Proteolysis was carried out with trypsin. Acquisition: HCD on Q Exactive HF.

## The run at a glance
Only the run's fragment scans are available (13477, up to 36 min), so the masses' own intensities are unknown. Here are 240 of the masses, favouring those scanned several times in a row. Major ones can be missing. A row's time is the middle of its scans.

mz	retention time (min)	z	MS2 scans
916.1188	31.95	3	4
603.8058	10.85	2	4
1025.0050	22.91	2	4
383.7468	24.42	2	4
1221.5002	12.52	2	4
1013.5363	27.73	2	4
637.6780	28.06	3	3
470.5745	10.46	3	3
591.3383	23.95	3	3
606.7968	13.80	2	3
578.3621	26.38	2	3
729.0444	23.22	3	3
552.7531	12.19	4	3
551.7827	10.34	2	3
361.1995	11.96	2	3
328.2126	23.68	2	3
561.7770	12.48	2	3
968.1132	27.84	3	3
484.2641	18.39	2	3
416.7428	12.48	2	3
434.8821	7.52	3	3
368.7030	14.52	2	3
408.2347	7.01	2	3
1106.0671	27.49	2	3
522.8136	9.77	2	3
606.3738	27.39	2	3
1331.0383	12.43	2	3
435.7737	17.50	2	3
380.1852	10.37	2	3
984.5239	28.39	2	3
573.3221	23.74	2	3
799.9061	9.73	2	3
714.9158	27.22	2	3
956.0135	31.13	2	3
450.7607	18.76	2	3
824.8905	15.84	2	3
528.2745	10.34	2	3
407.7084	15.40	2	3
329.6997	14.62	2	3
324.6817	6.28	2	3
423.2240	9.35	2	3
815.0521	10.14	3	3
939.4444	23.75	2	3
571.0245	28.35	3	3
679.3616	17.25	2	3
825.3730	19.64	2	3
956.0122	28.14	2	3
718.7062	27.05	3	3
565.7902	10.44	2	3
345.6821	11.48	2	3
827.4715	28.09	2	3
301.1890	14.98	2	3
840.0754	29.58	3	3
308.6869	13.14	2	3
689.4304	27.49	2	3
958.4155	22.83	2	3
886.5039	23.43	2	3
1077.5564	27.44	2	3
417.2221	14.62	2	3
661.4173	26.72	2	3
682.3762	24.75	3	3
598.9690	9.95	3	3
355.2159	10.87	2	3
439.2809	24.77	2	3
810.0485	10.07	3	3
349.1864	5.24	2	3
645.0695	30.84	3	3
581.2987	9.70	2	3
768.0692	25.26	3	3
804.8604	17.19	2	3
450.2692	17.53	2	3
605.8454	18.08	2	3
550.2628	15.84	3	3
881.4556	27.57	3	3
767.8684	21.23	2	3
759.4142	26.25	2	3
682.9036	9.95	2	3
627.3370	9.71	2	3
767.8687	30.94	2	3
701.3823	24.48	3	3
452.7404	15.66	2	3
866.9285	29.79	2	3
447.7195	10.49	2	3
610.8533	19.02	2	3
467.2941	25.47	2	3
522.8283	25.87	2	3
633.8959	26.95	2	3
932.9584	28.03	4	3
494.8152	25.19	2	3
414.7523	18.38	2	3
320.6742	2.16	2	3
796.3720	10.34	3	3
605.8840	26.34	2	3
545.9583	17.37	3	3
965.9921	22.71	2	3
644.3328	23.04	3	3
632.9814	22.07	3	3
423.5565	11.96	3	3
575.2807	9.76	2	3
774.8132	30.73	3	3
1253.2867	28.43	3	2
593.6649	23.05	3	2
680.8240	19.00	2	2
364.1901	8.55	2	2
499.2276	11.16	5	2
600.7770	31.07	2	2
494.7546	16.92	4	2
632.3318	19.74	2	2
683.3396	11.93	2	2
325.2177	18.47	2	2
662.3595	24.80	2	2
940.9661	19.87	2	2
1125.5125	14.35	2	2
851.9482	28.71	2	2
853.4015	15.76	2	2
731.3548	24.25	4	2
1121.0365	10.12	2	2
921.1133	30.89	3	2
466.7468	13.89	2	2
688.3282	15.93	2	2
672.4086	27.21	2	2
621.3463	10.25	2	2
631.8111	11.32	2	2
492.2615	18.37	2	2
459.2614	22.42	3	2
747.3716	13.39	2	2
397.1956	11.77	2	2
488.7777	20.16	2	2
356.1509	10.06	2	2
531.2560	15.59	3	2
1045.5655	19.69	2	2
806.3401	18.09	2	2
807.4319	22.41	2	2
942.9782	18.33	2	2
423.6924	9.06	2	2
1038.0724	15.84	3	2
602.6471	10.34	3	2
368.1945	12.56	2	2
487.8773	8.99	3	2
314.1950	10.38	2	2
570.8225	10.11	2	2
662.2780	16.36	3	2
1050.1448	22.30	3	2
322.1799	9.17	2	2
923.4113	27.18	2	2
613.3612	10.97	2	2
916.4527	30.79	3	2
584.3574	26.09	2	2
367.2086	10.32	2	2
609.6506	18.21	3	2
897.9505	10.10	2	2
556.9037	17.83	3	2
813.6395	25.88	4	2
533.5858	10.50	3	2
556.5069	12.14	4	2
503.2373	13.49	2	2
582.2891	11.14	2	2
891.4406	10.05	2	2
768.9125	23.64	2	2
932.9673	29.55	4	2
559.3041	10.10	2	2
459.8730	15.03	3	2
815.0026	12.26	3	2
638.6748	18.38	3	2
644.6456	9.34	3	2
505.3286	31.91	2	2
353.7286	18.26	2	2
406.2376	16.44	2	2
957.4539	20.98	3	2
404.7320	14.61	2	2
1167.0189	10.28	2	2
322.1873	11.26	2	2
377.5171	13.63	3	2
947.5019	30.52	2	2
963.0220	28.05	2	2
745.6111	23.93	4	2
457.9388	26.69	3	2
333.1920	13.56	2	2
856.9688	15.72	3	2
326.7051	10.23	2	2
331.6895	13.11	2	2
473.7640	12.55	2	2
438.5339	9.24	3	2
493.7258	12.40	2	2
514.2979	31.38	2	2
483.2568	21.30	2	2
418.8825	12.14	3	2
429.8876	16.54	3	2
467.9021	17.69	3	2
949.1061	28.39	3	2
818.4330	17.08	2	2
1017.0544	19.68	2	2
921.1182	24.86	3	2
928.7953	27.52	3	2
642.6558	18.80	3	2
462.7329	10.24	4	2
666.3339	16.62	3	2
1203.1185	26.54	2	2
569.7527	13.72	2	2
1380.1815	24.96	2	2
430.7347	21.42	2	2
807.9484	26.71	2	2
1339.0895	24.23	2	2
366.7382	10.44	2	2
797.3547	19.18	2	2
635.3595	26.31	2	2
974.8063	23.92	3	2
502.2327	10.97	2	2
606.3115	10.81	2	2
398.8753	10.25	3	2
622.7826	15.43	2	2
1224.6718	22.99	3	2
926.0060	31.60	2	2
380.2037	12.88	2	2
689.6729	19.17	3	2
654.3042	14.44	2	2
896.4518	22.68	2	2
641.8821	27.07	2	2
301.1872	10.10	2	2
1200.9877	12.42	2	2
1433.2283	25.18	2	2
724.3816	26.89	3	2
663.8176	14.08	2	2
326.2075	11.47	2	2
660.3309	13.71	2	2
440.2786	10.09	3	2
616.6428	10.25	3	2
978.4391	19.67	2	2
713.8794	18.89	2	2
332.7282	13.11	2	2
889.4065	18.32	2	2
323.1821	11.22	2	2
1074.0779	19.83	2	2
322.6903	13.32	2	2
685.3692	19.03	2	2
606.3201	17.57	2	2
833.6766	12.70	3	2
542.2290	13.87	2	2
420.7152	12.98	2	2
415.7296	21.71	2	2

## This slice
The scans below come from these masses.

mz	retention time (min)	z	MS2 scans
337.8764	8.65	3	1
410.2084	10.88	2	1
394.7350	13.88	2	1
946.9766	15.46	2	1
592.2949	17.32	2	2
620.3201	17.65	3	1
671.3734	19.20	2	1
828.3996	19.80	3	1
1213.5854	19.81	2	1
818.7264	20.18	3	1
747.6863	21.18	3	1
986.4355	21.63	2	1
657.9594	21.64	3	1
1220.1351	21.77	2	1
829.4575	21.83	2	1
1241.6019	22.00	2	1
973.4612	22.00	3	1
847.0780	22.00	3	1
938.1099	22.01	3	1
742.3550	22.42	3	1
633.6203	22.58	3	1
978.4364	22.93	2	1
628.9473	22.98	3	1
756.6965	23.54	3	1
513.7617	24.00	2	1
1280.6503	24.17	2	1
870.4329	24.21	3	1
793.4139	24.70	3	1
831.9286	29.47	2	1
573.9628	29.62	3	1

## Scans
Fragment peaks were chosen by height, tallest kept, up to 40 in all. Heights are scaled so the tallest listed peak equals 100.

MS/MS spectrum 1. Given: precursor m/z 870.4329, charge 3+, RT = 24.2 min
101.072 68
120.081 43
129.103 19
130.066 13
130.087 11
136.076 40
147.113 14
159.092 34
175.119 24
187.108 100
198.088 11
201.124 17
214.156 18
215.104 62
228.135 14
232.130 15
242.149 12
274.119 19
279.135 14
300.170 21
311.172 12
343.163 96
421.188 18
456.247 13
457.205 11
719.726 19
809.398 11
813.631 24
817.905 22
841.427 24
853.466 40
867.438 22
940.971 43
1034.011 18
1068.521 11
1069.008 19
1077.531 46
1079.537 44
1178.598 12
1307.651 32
Proposed peptide: DVQISWFVNNVEVHTAQTQTHR
Match probability: 99%
Labelled peaks: 187.108 is a(2); 343.163 is b(3); 101.072 is Imm-Q; 215.104 is b(2); 1077.531 is y(18) 2+; 1079.537 is y(9); 120.081 is Imm-F; 940.971 is y(16) 2+; 159.092 is Imm-W; 1307.651 is y(11); 841.427 is y(7); 175.119 is y(1); 867.438 is y(15) 2+; 817.905 is y(14) 2+; 1069.008 is y(18)-NH3 2+; 274.119 is SW internal; 421.188 is SWF internal; 214.156 is QI-CO internal; 1034.011 is y(17) 2+; 201.124 is IS internal; 228.135 is VQ internal; 456.247 is b(4); 1178.598 is y(10); 242.149 is QI internal; 809.398 is y(14)-NH3 2+; 457.205 is NNVE internal; 1068.521 is y(18)-H2O 2+

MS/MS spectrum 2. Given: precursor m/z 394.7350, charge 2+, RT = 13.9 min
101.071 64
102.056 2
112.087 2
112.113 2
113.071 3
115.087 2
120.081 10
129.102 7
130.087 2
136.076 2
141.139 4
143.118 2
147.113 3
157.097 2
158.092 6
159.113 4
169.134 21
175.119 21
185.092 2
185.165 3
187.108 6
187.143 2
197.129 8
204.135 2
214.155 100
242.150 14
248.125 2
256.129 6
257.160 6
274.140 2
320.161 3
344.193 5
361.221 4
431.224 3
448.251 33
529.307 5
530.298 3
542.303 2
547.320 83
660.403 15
Proposed peptide: [+57.0215]-ALVSSVR
Match probability: 85%
Labelled peaks: 214.155 is a(2); 547.320 is y(5); 101.071 is a(1); 448.251 is y(4); 175.119 is y(1); 660.403 is y(6); 242.150 is b(2); 187.108 is VS internal; 256.129 is VSS-H2O internal; 158.092 is y(1)-NH3; 257.160 is y(2)-NH3; 529.307 is y(5)-H2O; 344.193 is y(3)-NH3; 361.221 is y(3); 159.113 is VS-CO internal; 530.298 is y(5)-NH3; 431.224 is y(4)-NH3; 112.087 is Imm-R-NH3; 274.140 is VSS internal

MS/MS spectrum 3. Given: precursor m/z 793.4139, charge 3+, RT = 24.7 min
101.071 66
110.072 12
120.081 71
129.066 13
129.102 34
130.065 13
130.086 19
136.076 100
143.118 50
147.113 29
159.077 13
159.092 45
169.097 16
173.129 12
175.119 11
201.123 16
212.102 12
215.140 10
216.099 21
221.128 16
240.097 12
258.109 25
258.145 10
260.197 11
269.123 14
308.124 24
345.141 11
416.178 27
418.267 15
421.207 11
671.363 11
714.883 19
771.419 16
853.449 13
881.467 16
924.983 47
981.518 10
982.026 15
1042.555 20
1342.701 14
Proposed peptide: not identified

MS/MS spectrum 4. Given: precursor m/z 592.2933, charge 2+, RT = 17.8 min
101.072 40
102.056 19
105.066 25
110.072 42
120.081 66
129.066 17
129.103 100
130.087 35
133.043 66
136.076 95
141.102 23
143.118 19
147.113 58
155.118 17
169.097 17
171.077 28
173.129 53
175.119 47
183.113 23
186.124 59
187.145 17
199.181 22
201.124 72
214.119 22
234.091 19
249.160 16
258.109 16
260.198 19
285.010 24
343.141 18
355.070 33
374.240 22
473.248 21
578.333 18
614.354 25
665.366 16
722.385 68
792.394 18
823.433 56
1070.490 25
Proposed peptide: LSC[+57.0215]TGSGFNIK
Match probability: 99%
Labelled peaks: 129.103 is y(1)-H2O; 201.124 is b(2); 722.385 is y(7); 120.081 is Imm-F; 133.043 is Imm-C(cam); 147.113 is y(1); 823.433 is y(8); 173.129 is a(2); 130.087 is y(1)-NH3; 1070.490 is y(10); 183.113 is b(2)-H2O; 374.240 is y(3); 260.198 is y(2); 343.141 is b(3)-H2O; 578.333 is y(5); 665.366 is y(6)

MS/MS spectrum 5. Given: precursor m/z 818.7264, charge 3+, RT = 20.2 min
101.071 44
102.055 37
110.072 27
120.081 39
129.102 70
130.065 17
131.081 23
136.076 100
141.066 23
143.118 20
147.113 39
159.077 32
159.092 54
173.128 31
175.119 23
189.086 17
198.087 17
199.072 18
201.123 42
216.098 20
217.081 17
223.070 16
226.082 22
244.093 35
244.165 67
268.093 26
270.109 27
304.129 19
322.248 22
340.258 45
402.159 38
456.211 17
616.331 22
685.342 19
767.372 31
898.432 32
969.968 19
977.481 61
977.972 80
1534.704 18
Proposed peptide: ASENVGTYVS[+27.9949]WYQQKPEQSPK
Match probability: 35%
Labelled peaks: 136.076 is Imm-Y; 129.102 is y(1)-H2O; 244.165 is y(2); 977.481 is y(16) 2+; 159.092 is Imm-W; 101.071 is Imm-Q; 147.113 is y(1); 402.159 is b(4); 102.055 is Imm-E; 244.093 is EN internal; 159.077 is b(2); 898.432 is y(14) 2+; 767.372 is y(12) 2+; 270.109 is b(3)-H2O; 141.066 is b(2)-H2O; 131.081 is a(2); 226.082 is EN-H2O internal; 216.098 is QS internal; 685.342 is y(6); 199.072 is SE-H2O internal; 198.087 is QS-H2O internal; 217.081 is SE internal; 189.086 is SE-CO internal

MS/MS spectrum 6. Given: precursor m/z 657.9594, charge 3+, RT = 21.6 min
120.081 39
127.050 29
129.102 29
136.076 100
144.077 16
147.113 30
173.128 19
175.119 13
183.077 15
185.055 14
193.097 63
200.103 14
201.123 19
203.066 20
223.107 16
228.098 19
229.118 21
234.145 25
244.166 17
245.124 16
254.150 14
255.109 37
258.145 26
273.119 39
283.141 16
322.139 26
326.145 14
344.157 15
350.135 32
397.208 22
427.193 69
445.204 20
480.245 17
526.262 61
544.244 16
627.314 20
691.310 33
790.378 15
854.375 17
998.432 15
Proposed peptide: [+57.0215]-NTATVLDSDGSYFM[+15.9949]YSK
Match probability: 75%
Labelled peaks: 136.076 is Imm-Y; 427.193 is b(4)-H2O; 526.262 is b(5)-H2O; 120.081 is Imm-F; 273.119 is b(2); 255.109 is b(2)-H2O; 691.310 is y(5); 147.113 is y(1); 129.102 is y(1)-H2O; 234.145 is y(2); 397.208 is y(3); 229.118 is LD internal; 203.066 is DS internal; 627.314 is y(5)-CH4SO; 445.204 is b(4); 173.128 is TV-CO internal; 201.123 is TV internal; 480.245 is y(4)-CH4SO; 854.375 is y(6); 144.077 is a(1); 544.244 is y(4); 245.124 is a(2); 344.157 is b(3); 998.432 is y(8); 790.378 is y(6)-CH4SO; 185.055 is DS-H2O internal; 326.145 is b(3)-H2O

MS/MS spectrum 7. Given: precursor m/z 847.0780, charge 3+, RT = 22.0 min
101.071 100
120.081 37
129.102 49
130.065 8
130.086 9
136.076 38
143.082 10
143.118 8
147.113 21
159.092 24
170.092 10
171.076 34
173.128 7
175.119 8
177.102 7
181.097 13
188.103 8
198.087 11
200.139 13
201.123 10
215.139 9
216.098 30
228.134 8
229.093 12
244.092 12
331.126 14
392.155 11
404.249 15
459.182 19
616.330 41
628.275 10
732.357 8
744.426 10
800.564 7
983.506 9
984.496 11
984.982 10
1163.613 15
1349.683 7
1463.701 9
Proposed peptide: [+57.0215]-ASQDINNYLNWYQQKPDGTVK
Match probability: 70%
Labelled peaks: 101.071 is a(1); 129.102 is y(1)-H2O; 616.330 is y(6); 136.076 is Imm-Y; 216.098 is b(2); 159.092 is Imm-W; 147.113 is y(1); 459.182 is b(4); 1163.613 is y(10); 404.249 is y(4); 331.126 is SQD internal; 200.139 is IN-CO internal; 244.092 is QD internal; 229.093 is NN internal; 984.496 is y(16) 2+; 198.087 is b(2)-H2O; 392.155 is NNY internal; 744.426 is y(7); 201.123 is TV internal; 983.506 is y(9)-NH3; 130.086 is y(1)-NH3; 228.134 is IN internal; 188.103 is a(2); 732.357 is y(12) 2+; 1349.683 is y(11); 173.128 is TV-CO internal

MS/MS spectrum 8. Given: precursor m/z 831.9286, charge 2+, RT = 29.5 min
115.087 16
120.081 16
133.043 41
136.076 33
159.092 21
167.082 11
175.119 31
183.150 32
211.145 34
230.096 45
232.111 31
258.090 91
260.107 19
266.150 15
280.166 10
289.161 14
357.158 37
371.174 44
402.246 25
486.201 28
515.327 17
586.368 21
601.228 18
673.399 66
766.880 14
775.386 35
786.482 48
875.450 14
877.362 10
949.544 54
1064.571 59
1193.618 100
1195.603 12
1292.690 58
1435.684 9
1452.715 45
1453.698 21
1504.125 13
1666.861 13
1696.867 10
Proposed peptide: LPC[+57.0215]VEDYLSAILNR
Match probability: 99%
Labelled peaks: 1193.618 is y(10); 258.090 is PC[+57.0215] internal; 673.399 is y(6); 1064.571 is y(9); 1292.690 is y(11); 949.544 is y(8); 786.482 is y(7); 230.096 is PC[+57.0215]-CO internal; 1452.715 is y(12); 371.174 is b(3); 133.043 is Imm-C(cam); 357.158 is PC[+57.0215]V internal; 775.386 is y(13) 2+; 211.145 is b(2); 136.076 is Imm-Y; 183.150 is a(2); 232.111 is C[+57.0215]V-CO internal; 175.119 is y(1); 486.201 is PC[+57.0215]VE internal; 402.246 is y(3); 586.368 is y(5); 260.107 is C[+57.0215]V internal; 601.228 is PC[+57.0215]VED internal; 515.327 is y(4); 766.880 is y(13)-NH3 2+; 289.161 is y(2); 1435.684 is y(12)-NH3

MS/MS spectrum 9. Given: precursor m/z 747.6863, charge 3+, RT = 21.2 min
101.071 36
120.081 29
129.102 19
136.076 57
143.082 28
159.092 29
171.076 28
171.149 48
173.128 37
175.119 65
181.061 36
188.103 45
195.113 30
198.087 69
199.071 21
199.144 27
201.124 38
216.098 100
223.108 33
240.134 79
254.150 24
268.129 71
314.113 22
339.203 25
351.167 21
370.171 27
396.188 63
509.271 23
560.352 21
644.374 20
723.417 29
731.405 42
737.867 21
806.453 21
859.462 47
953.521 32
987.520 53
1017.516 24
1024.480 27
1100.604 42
Proposed peptide: NTATVLDSDGSYFM[+15.9949]YSK[+57.0215]LR
Match probability: 40%
Labelled peaks: 216.098 is b(2); 198.087 is b(2)-H2O; 175.119 is y(1); 136.076 is Imm-Y; 188.103 is a(2); 953.521 is y(7)-CH4SO; 723.417 is y(5); 120.081 is Imm-F; 370.171 is b(4)-H2O; 1017.516 is y(7); 806.453 is y(6)-CH4SO; 199.071 is b(2)-NH3; 560.352 is y(4)

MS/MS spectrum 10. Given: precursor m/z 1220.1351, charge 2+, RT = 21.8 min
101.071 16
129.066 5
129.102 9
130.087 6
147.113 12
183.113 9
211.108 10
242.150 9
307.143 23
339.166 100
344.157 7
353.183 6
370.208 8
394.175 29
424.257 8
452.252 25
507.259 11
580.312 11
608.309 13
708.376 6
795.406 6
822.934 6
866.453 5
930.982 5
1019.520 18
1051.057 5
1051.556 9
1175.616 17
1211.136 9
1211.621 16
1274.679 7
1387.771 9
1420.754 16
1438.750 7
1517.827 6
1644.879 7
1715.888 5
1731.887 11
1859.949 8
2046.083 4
Proposed peptide: [-17.0265]-QVQLQQSGAELVRPGASVTLSC[+57.0215]K
Match probability: 99%
Labelled peaks: 339.166 is b(3); 394.175 is y(3); 452.252 is b(4); 307.143 is y(2); 1019.520 is y(10); 1175.616 is y(11); 101.071 is Imm-Q; 1211.621 is p-NH3 2+; 1420.754 is b(13); 608.309 is y(5); 147.113 is y(1); 1731.887 is y(17); 580.312 is b(5); 507.259 is y(4); 211.108 is b(2); 242.150 is QL internal; 129.102 is y(1)-H2O; 1387.771 is y(13); 183.113 is a(2); 1051.556 is y(20) 2+ isotope; 1211.136 is p-H2O 2+; 424.257 is a(4); 1859.949 is y(18); 370.208 is QLQ internal; 1644.879 is y(16); 1274.679 is y(12); 344.157 is QQS internal; 708.376 is b(6); 130.087 is y(1)-NH3; 1517.827 is b(14); 795.406 is b(7); 822.934 is y(16) 2+; 866.453 is y(17) 2+; 1051.057 is y(20) 2+; 129.066 is GA internal; 1715.888 is b(17)-NH3; 2046.083 is b(20)

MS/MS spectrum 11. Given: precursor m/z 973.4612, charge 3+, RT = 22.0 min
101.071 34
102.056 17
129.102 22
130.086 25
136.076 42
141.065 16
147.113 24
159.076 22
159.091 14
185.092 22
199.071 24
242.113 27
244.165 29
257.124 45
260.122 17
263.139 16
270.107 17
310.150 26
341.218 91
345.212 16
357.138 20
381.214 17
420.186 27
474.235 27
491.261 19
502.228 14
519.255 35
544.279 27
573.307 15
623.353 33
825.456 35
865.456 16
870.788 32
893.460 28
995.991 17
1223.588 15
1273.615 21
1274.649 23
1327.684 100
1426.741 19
Proposed peptide: ASESVEYYGTSLM[+15.9949]QWYQQKPGQPPK
Match probability: 60%
Labelled peaks: 341.218 is y(3); 136.076 is Imm-Y; 101.071 is Imm-Q; 623.353 is y(6); 244.165 is y(2); 420.186 is YQQ internal; 130.086 is y(1)-NH3; 147.113 is y(1); 129.102 is y(1)-H2O; 159.076 is b(2); 357.138 is b(4)-H2O; 270.107 is b(3)-H2O; 260.122 is a(3); 102.056 is Imm-E; 141.065 is b(2)-H2O; 159.091 is Imm-W

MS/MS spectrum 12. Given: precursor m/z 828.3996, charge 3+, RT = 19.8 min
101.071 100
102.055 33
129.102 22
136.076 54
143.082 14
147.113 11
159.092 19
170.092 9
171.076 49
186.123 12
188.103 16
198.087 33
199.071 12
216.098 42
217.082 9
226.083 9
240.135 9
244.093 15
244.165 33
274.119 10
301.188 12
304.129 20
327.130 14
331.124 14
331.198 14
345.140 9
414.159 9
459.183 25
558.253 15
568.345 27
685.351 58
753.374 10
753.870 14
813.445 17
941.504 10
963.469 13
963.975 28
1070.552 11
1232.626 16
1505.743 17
Proposed peptide: [+57.0215]-ASENVGTYVSWYQQKPEQSPK
Match probability: 70%
Labelled peaks: 101.071 is a(1); 685.351 is y(6); 136.076 is Imm-Y; 216.098 is b(2); 198.087 is b(2)-H2O; 244.165 is y(2); 102.055 is Imm-E; 963.975 is y(16) 2+ isotope; 459.183 is b(4); 129.102 is y(1)-H2O; 159.092 is Imm-W; 813.445 is y(7); 1505.743 is y(12); 1232.626 is y(10); 188.103 is a(2); 558.253 is b(5); 244.093 is EN internal; 753.870 is y(12) 2+ isotope; 331.198 is y(3); 327.130 is b(3)-H2O; 331.124 is SEN internal; 963.469 is y(16) 2+; 199.071 is SE-H2O internal; 147.113 is y(1); 274.119 is SW internal; 941.504 is y(8); 753.374 is y(12) 2+; 345.140 is b(3); 226.083 is EN-H2O internal; 217.082 is SE internal

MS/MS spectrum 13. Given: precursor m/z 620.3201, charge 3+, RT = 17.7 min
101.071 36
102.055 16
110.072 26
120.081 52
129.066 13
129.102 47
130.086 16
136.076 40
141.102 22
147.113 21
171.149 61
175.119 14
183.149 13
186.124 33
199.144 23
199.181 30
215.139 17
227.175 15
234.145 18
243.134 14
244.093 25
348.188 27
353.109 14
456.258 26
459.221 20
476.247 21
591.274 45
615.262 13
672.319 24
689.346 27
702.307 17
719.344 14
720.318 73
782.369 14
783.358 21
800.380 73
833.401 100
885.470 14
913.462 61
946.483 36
Proposed peptide: [+57.0215]-KLEEDQIILEDQNSK
Match probability: 75%
Not ruled out: K[+57.0215]LEEDQIILEDQNSK (5%)
The fragments leave the site open.
Labelled peaks, assuming the first: 833.401 is y(7); 720.318 is y(6); 800.380 is b(6); 913.462 is b(7); 129.102 is y(1)-H2O; 591.274 is y(5); 946.483 is y(8); 101.071 is Imm-Q; 186.124 is b(1); 199.181 is II-CO internal; 348.188 is y(3); 244.093 is DQ internal; 672.319 is b(5); 141.102 is b(2)-H2O 2+; 147.113 is y(1); 476.247 is y(4); 783.358 is b(6)-NH3; 459.221 is y(4)-NH3; 234.145 is y(2); 215.139 is LE-CO internal; 702.307 is y(6)-H2O; 130.086 is y(1)-NH3; 102.055 is Imm-E; 227.175 is II internal; 243.134 is LE internal; 782.369 is b(6)-H2O; 885.470 is a(7)

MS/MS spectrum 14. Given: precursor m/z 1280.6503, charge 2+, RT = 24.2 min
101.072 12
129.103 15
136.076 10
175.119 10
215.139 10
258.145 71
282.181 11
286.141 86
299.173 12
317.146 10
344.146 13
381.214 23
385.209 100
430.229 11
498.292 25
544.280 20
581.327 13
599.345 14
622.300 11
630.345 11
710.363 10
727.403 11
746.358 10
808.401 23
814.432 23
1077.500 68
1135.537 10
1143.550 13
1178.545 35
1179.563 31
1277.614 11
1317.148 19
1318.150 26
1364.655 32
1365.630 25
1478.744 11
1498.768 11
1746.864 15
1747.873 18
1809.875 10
Proposed peptide: GDIVLTQSPATLSVTPGDSVSLSC[+57.0215]R
Match probability: 99%
Labelled peaks: 385.209 is b(4); 286.141 is b(3); 258.145 is a(3); 1077.500 is y(10); 1178.545 is y(11); 1364.655 is y(13); 498.292 is b(5); 814.432 is b(8); 808.401 is y(7); 1747.873 is y(17) isotope; 1746.864 is y(17); 599.345 is b(6); 581.327 is b(6)-H2O; 101.072 is Imm-Q; 727.403 is b(7); 622.300 is y(5); 1277.614 is y(12); 430.229 is LTQS internal; 317.146 is TQS internal; 175.119 is y(1); 215.139 is LT internal

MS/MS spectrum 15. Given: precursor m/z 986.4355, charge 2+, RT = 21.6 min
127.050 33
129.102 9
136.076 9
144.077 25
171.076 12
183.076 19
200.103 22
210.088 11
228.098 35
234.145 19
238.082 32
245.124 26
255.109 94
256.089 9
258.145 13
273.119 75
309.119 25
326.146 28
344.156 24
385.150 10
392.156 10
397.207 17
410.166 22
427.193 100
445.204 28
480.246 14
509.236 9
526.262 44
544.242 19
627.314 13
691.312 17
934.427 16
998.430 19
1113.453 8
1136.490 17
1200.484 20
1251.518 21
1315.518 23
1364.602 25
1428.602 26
Proposed peptide: [+57.0215]-NTATVLDSDGSYFM[+15.9949]YSK
Match probability: 75%
Labelled peaks: 427.193 is b(4)-H2O; 255.109 is b(2)-H2O; 273.119 is b(2); 526.262 is b(5)-H2O; 326.146 is b(3)-H2O; 445.204 is b(4); 245.124 is a(2); 1364.602 is y(12)-CH4SO; 144.077 is a(1); 344.156 is b(3); 1315.518 is y(11); 1251.518 is y(11)-CH4SO; 1200.484 is y(10); 544.242 is y(4); 234.145 is y(2); 998.430 is y(8); 691.312 is y(5); 397.207 is y(3); 1136.490 is y(10)-CH4SO; 934.427 is y(8)-CH4SO; 480.246 is y(4)-CH4SO; 627.314 is y(5)-CH4SO; 256.089 is b(2)-NH3; 129.102 is y(1)-H2O; 136.076 is Imm-Y; 1113.453 is y(9)

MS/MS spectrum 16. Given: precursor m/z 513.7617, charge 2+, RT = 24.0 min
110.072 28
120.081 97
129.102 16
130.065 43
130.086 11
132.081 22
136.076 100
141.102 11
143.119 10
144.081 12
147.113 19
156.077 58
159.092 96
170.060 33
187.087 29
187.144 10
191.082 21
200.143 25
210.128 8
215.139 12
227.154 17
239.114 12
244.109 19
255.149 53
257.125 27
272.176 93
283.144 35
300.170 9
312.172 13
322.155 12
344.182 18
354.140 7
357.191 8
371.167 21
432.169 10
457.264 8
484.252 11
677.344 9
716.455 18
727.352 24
Proposed peptide: WIGWINTH
Match probability: 99%
Labelled peaks: 159.092 is Imm-W; 272.176 is a(2); 156.077 is y(1); 110.072 is Imm-H; 257.125 is y(2); 727.352 is y(6); 371.167 is y(3); 239.114 is y(2)-H2O; 484.252 is y(4); 300.170 is b(2); 357.191 is b(3); 354.140 is y(3)-NH3

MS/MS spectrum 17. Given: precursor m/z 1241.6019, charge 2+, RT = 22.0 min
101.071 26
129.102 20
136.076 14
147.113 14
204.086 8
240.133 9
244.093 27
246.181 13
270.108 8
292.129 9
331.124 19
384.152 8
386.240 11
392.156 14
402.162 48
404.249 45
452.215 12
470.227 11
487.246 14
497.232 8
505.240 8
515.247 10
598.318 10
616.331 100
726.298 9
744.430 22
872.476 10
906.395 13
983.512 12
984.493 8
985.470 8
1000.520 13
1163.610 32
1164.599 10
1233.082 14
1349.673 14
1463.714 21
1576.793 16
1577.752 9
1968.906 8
Proposed peptide: ASQDINNYLNWYQQKPDGTVK
Match probability: 99%
Labelled peaks: 616.331 is y(6); 402.162 is b(4); 404.249 is y(4); 1163.610 is y(10); 244.093 is QD internal; 101.071 is Imm-Q; 744.430 is y(7); 1463.714 is y(12); 129.102 is y(1)-H2O; 331.124 is SQD internal; 1576.793 is y(13); 1349.673 is y(11); 147.113 is y(1); 1233.082 is p-NH3 2+; 392.156 is NNY internal; 136.076 is Imm-Y; 246.181 is y(2); 906.395 is b(8); 983.512 is y(9)-NH3; 386.240 is y(4)-H2O; 470.227 is PDGTV internal; 872.476 is y(8); 515.247 is b(5); 598.318 is y(6)-H2O; 292.129 is YQ internal; 726.298 is b(7)-NH3; 384.152 is b(4)-H2O; 505.240 is INNY internal; 497.232 is b(5)-H2O; 984.493 is y(16) 2+; 270.108 is b(3)-NH3

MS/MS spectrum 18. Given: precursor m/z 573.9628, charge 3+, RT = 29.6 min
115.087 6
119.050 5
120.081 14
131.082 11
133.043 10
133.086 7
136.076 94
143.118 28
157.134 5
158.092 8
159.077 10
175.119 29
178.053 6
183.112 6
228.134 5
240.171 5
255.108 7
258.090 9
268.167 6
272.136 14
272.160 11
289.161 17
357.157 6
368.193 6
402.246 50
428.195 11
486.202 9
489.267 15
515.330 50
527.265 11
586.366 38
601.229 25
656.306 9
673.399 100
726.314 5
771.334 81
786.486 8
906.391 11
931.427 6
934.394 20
Relative to scan 8, this peptide measures about 57.02 Da heavier. Shared peaks include scan 8's y(1), y(2), y(3), y(4), y(5), y(6) and y(7). Shifted by that mass: scan 8's b(2) to 268.167, b(3) to 428.195.
Proposed peptide: [+57.0215]-LPC[+57.0215]VEDYLSAILNR
Match probability: 75%
Labelled peaks: 673.399 is y(6); 136.076 is Imm-Y; 771.334 is b(6); 402.246 is y(3); 515.330 is y(4); 586.366 is y(5); 175.119 is y(1); 143.118 is a(1); 601.229 is PC[+57.0215]VED internal; 934.394 is b(7); 289.161 is y(2); 272.136 is y(2)-NH3; 428.195 is b(3); 527.265 is b(4); 131.082 is SA-CO internal; 272.160 is LSA internal; 159.077 is SA internal; 133.043 is Imm-C(cam); 258.090 is PC[+57.0215] internal; 656.306 is b(5); 486.202 is PC[+57.0215]VE internal; 786.486 is y(7); 158.092 is y(1)-NH3; 268.167 is b(2); 357.157 is PC[+57.0215]V internal; 228.134 is LN internal; 240.171 is a(2)

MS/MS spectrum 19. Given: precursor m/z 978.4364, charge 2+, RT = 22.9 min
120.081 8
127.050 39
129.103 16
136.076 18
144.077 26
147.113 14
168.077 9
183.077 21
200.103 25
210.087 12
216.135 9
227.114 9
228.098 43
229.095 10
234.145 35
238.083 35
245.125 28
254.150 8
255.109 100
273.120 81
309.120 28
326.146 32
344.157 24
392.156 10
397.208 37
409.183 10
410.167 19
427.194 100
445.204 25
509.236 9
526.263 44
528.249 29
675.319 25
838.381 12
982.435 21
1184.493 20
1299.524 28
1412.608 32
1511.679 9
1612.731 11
Proposed peptide: [+57.0215]-NTATVLDSDGSYFMYSK
Match probability: 70%
Labelled peaks: 427.194 is b(4)-H2O; 255.109 is b(2)-H2O; 273.120 is b(2); 526.263 is b(5)-H2O; 397.208 is y(3); 234.145 is y(2); 1412.608 is y(12); 326.146 is b(3)-H2O; 528.249 is y(4); 245.125 is a(2); 1299.524 is y(11); 144.077 is a(1); 675.319 is y(5); 445.204 is b(4); 344.157 is b(3); 982.435 is y(8); 1184.493 is y(10); 136.076 is Imm-Y; 129.103 is y(1)-H2O; 147.113 is y(1); 838.381 is y(6); 1612.731 is y(14); 1511.679 is y(13); 216.135 is y(2)-H2O; 120.081 is Imm-F

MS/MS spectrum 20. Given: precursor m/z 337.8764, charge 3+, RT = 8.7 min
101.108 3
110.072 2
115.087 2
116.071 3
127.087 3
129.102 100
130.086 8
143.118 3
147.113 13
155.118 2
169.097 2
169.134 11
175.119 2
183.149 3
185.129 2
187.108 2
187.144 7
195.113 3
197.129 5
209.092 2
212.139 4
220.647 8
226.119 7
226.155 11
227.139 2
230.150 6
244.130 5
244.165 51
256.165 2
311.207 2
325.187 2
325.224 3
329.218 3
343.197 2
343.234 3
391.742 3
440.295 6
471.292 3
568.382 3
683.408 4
Proposed peptide: TIKPTINPK
Match probability: 80%
Not ruled out: TKIPTINPK (15%)
The order of two neighbouring residues is in doubt.
Labelled peaks, assuming the first: 129.102 is y(1)-H2O; 244.165 is y(2); 147.113 is y(1); 226.155 is y(2)-H2O; 220.647 is b(4) 2+; 130.086 is y(1)-NH3; 187.144 is a(2); 197.129 is b(2)-H2O; 343.234 is b(3); 101.108 is Imm-K; 325.224 is b(3)-H2O; 471.292 is y(4); 227.139 is y(2)-NH3; 325.187 is INP internal

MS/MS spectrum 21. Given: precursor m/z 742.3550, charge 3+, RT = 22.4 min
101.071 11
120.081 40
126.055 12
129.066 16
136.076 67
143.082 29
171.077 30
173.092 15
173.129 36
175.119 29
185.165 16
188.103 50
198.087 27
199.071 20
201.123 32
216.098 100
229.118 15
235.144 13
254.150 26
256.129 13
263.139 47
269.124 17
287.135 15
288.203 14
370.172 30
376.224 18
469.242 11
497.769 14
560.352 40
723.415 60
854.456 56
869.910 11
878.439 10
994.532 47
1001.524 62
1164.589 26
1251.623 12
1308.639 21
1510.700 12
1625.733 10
Proposed peptide: NTATVLDSDGSYFMYSK[+57.0215]LR
Match probability: 75%
Labelled peaks: 216.098 is b(2); 136.076 is Imm-Y; 1001.524 is y(7); 723.415 is y(5); 854.456 is y(6); 188.103 is a(2); 120.081 is Imm-F; 560.352 is y(4); 173.129 is TV-CO internal; 201.123 is TV internal; 370.172 is b(4)-H2O; 175.119 is y(1); 198.087 is b(2)-H2O; 1164.589 is y(8); 1308.639 is y(10); 199.071 is b(2)-NH3; 269.124 is b(3)-H2O; 173.092 is TA internal; 287.135 is b(3); 229.118 is LD internal; 288.203 is y(2); 1510.700 is y(12); 1251.623 is y(9); 469.242 is b(5)-H2O; 869.910 is y(14) 2+; 1625.733 is y(13)

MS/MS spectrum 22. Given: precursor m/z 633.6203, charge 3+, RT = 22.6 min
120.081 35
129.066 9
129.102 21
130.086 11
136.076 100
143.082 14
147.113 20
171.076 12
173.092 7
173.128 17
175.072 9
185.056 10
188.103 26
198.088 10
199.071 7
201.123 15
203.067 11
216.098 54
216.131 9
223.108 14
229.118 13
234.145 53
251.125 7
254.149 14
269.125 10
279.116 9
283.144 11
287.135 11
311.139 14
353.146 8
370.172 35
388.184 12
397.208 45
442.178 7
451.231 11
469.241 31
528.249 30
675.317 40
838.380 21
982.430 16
Proposed peptide: NTATVLDSDGSYFMYSK
Match probability: 99%
Labelled peaks: 136.076 is Imm-Y; 216.098 is b(2); 234.145 is y(2); 397.208 is y(3); 675.317 is y(5); 370.172 is b(4)-H2O; 120.081 is Imm-F; 469.241 is b(5)-H2O; 528.249 is y(4); 188.103 is a(2); 129.102 is y(1)-H2O; 838.380 is y(6); 147.113 is y(1); 173.128 is TV-CO internal; 982.430 is y(8); 201.123 is TV internal; 311.139 is YF internal; 229.118 is LD internal; 388.184 is b(4); 203.067 is DS internal; 130.086 is y(1)-NH3; 287.135 is b(3); 283.144 is YF-CO internal; 269.125 is b(3)-H2O; 198.088 is b(2)-H2O; 185.056 is DS-H2O internal; 216.131 is y(2)-H2O; 279.116 is FM internal; 175.072 is DS-CO internal; 442.178 is YFM internal; 173.092 is TA internal; 199.071 is b(2)-NH3

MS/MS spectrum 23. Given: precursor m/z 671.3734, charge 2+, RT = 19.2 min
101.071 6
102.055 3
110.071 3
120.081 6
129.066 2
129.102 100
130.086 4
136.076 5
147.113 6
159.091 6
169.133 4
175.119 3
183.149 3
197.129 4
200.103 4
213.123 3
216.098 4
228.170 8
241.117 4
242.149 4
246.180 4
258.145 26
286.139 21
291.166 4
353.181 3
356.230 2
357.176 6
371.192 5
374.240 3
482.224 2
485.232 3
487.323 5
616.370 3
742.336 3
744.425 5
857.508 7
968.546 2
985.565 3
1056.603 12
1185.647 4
Proposed peptide: [+57.0215]-VEAQLQELQVK
Match probability: 85%
Labelled peaks: 129.102 is a(1); 258.145 is a(2); 286.139 is b(2); 1056.603 is y(9); 228.170 is y(2)-H2O; 857.508 is y(7); 357.176 is b(3); 147.113 is y(1); 101.071 is Imm-Q; 487.323 is y(4); 371.192 is LQE internal; 744.425 is y(6); 242.149 is QL internal; 130.086 is y(1)-NH3; 1185.647 is y(10); 246.180 is y(2); 200.103 is AQ internal; 616.370 is y(5); 485.232 is b(4); 374.240 is y(3); 102.055 is Imm-E; 985.565 is y(8); 353.181 is LQE-H2O internal; 968.546 is y(8)-NH3; 356.230 is y(3)-H2O

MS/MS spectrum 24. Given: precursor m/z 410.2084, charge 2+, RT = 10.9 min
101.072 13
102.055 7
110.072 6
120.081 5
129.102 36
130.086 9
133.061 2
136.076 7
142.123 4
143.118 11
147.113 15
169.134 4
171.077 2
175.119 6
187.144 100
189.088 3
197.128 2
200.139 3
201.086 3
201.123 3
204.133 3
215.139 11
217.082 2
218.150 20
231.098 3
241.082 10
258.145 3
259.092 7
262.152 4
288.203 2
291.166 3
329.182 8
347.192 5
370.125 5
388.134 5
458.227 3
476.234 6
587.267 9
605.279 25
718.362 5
Proposed peptide: TLEEEAK
Match probability: 99%
Labelled peaks: 187.144 is a(2); 129.102 is y(1)-H2O; 605.279 is y(5); 218.150 is y(2); 147.113 is y(1); 215.139 is b(2); 241.082 is EE-H2O internal; 587.267 is y(5)-H2O; 130.086 is y(1)-NH3; 329.182 is y(3)-H2O; 102.055 is Imm-E; 259.092 is EE internal; 476.234 is y(4); 718.362 is y(6); 388.134 is EEE internal; 370.125 is EEE-H2O internal; 347.192 is y(3); 458.227 is y(4)-H2O; 201.086 is EA internal; 200.139 is y(2)-H2O; 231.098 is EE-CO internal; 201.123 is y(2)-NH3; 197.128 is b(2)-H2O

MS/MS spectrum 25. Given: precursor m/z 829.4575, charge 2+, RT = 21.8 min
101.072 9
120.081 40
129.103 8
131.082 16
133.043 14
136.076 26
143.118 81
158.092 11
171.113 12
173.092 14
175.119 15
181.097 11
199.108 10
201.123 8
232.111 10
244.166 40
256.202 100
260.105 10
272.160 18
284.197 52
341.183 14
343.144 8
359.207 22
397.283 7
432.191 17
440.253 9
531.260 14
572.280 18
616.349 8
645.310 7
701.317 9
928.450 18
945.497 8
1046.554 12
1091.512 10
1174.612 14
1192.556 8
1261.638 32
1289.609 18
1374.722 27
Proposed peptide: [+57.0215]-LLISGATSLETGVPSR
Match probability: 85%
Labelled peaks: 256.202 is a(2); 143.118 is a(1); 284.197 is b(2); 1261.638 is y(13); 1374.722 is y(14); 359.207 is y(3); 175.119 is y(1); 341.183 is GVPS internal; 1174.612 is y(12); 173.092 is AT internal; 171.113 is b(1); 1046.554 is y(10); 158.092 is y(1)-NH3; 945.497 is y(9); 616.349 is y(6); 201.123 is IS internal; 397.283 is b(3)

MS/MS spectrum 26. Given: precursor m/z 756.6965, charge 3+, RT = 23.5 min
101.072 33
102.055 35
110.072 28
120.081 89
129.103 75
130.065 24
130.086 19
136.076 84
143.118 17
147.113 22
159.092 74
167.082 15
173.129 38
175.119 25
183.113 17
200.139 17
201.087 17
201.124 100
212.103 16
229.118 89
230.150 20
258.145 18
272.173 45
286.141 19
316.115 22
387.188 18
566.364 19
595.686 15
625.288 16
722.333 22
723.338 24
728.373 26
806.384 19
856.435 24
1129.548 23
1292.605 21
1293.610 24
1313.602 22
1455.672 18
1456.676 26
Proposed peptide: VEAEDLGVYYC[+57.0215]LQATHFPR
Match probability: 99%
Labelled peaks: 201.124 is a(2); 229.118 is b(2); 120.081 is Imm-F; 136.076 is Imm-Y; 272.173 is y(2); 102.055 is Imm-E; 101.072 is Imm-Q; 110.072 is Imm-H; 728.373 is y(6); 1456.676 is y(11) isotope; 175.119 is y(1); 1293.610 is y(10) isotope; 856.435 is y(7); 1129.548 is y(9); 1292.605 is y(10); 806.384 is y(13) 2+; 1455.672 is y(11); 201.087 is EA internal

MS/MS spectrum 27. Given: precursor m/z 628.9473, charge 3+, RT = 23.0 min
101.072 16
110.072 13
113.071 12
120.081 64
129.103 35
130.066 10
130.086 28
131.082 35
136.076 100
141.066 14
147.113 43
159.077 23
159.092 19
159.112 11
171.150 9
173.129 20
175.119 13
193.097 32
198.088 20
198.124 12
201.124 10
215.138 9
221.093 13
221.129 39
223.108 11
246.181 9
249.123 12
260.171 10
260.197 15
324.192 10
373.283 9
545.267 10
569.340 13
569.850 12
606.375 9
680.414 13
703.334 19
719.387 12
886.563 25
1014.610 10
Proposed peptide: ASGYTFTDYYM[+15.9949]HWVK
Match probability: 60%
Labelled peaks: 136.076 is Imm-Y; 120.081 is Imm-F; 147.113 is y(1); 221.129 is TF-CO internal; 131.082 is a(2); 129.103 is y(1)-H2O; 193.097 is GY-CO internal; 130.086 is y(1)-NH3; 159.077 is b(2); 198.088 is b(3)-H2O; 159.092 is Imm-W; 141.066 is b(2)-H2O; 221.093 is GY internal; 110.072 is Imm-H; 249.123 is TF internal; 246.181 is y(2)

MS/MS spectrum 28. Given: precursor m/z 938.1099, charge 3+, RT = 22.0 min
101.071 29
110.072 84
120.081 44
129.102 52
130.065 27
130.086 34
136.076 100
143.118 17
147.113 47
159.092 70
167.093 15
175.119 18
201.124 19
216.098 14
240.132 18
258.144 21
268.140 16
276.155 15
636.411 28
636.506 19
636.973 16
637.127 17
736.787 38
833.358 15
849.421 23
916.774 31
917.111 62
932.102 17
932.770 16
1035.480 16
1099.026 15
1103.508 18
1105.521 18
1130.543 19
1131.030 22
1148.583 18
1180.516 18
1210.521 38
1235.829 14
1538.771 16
Proposed peptide: Q[-17.0265]RPGQGLEWIGM[+15.9949]IHPNSGSTNYNEK
Match probability: 25%
Not ruled out: QRPGQ[-17.0265]GLEWIGM[+15.9949]IHPNSGSTNYNEK (10%)
The fragments leave the site open.
Labelled peaks, assuming the first: 136.076 is Imm-Y; 110.072 is Imm-H; 159.092 is Imm-W; 917.111 is p-CH4SO 3+ isotope; 129.102 is y(1)-H2O; 147.113 is y(1); 1210.521 is y(11); 130.086 is y(1)-NH3; 916.774 is p-CH4SO 3+; 101.071 is Imm-Q; 849.421 is b(8); 258.144 is y(2)-H2O; 1130.543 is b(21) 2+; 1148.583 is b(10); 1103.508 is y(19) 2+; 932.102 is p-H2O 3+; 1035.480 is b(9); 268.140 is b(2); 276.155 is y(2); 216.098 is TN internal

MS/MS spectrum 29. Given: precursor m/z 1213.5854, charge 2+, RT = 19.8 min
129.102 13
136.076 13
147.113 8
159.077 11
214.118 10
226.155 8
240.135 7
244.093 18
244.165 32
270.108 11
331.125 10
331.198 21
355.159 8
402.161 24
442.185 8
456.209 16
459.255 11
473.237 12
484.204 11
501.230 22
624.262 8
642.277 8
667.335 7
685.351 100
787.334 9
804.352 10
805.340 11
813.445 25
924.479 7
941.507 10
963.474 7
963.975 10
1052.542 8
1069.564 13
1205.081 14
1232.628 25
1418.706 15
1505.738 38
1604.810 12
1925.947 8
Proposed peptide: ASENVGTYVSWYQQKPEQSPK
Match probability: 99%
Labelled peaks: 685.351 is y(6); 1505.738 is y(12); 244.165 is y(2); 813.445 is y(7); 1232.628 is y(10); 402.161 is b(4); 501.230 is b(5); 331.198 is y(3); 244.093 is EN internal; 1418.706 is y(11); 1205.081 is p-NH3 2+; 136.076 is Imm-Y; 129.102 is y(1)-H2O; 1069.564 is y(9); 1604.810 is y(13); 473.237 is a(5); 159.077 is b(2); 805.340 is b(8)-NH3; 484.204 is b(5)-NH3; 270.108 is b(3)-H2O; 459.255 is y(4); 941.507 is y(8); 214.118 is NV internal; 331.125 is SEN internal; 804.352 is b(8)-H2O; 963.975 is y(16) 2+ isotope; 642.277 is b(7)-NH3; 147.113 is y(1); 1052.542 is y(9)-NH3; 355.159 is PEQ internal; 1925.947 is y(16); 226.155 is y(2)-H2O; 963.474 is y(16) 2+; 924.479 is y(8)-NH3; 667.335 is y(6)-H2O

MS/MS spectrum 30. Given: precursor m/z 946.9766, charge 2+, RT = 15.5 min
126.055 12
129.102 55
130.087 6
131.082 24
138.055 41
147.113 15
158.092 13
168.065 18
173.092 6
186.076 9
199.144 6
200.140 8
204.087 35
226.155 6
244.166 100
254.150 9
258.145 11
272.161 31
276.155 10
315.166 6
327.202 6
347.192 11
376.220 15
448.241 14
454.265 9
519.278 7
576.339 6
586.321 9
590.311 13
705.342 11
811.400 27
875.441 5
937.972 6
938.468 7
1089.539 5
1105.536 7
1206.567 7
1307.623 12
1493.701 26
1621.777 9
Proposed peptide: [+57.0215]-TLKGETTTEAVDAATAEK
Match probability: 70%
Labelled peaks: 244.166 is a(2); 129.102 is y(1)-H2O; 272.161 is b(2); 811.400 is y(16) 2+; 1493.701 is y(15); 131.082 is a(1); 147.113 is y(1); 448.241 is y(4); 590.311 is y(6); 1307.623 is y(13); 258.145 is y(2)-H2O; 705.342 is y(7); 347.192 is y(3); 276.155 is y(2); 1621.777 is y(16); 254.150 is b(2)-H2O; 586.321 is b(5); 938.468 is p-NH3 2+; 1105.536 is y(11); 1206.567 is y(12); 519.278 is y(5); 130.087 is y(1)-NH3; 315.166 is KGE internal; 173.092 is AT internal; 937.972 is p-H2O 2+; 1089.539 is b(10); 875.441 is y(9)

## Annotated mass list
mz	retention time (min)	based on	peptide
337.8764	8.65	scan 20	TIKPTINPK (uncertain)
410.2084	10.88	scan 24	TLEEEAK
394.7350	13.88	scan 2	[+57.0215]-ALVSSVR
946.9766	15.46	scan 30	[+57.0215]-TLKGETTTEAVDAATAEK (uncertain)
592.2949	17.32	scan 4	LSC[+57.0215]TGSGFNIK
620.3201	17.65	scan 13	[+57.0215]-KLEEDQIILEDQNSK (uncertain)
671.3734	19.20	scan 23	[+57.0215]-VEAQLQELQVK
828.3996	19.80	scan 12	[+57.0215]-ASENVGTYVSWYQQKPEQSPK (uncertain)
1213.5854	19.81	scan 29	ASENVGTYVSWYQQKPEQSPK
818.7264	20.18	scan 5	ASENVGTYVS[+27.9949]WYQQKPEQSPK (only a guess)
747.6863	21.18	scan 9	NTATVLDSDGSYFM[+15.9949]YSK[+57.0215]LR (only a guess)
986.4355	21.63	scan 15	[+57.0215]-NTATVLDSDGSYFM[+15.9949]YSK (uncertain)
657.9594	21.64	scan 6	[+57.0215]-NTATVLDSDGSYFM[+15.9949]YSK (uncertain)
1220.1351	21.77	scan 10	[-17.0265]-QVQLQQSGAELVRPGASVTLSC[+57.0215]K
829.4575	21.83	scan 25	[+57.0215]-LLISGATSLETGVPSR
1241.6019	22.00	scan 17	ASQDINNYLNWYQQKPDGTVK
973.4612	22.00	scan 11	ASESVEYYGTSLM[+15.9949]QWYQQKPGQPPK (uncertain)
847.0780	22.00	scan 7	[+57.0215]-ASQDINNYLNWYQQKPDGTVK (uncertain)
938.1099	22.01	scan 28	Q[-17.0265]RPGQGLEWIGM[+15.9949]IHPNSGSTNYNEK (only a guess)
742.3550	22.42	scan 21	NTATVLDSDGSYFMYSK[+57.0215]LR (uncertain)
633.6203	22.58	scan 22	NTATVLDSDGSYFMYSK
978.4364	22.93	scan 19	[+57.0215]-NTATVLDSDGSYFMYSK (uncertain)
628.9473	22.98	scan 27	ASGYTFTDYYM[+15.9949]HWVK (uncertain)
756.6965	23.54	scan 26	VEAEDLGVYYC[+57.0215]LQATHFPR
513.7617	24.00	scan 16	WIGWINTH
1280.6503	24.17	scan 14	GDIVLTQSPATLSVTPGDSVSLSC[+57.0215]R
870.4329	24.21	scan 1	DVQISWFVNNVEVHTAQTQTHR
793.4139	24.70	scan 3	not assigned
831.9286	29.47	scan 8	LPC[+57.0215]VEDYLSAILNR
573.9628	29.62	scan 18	[+57.0215]-LPC[+57.0215]VEDYLSAILNR (uncertain)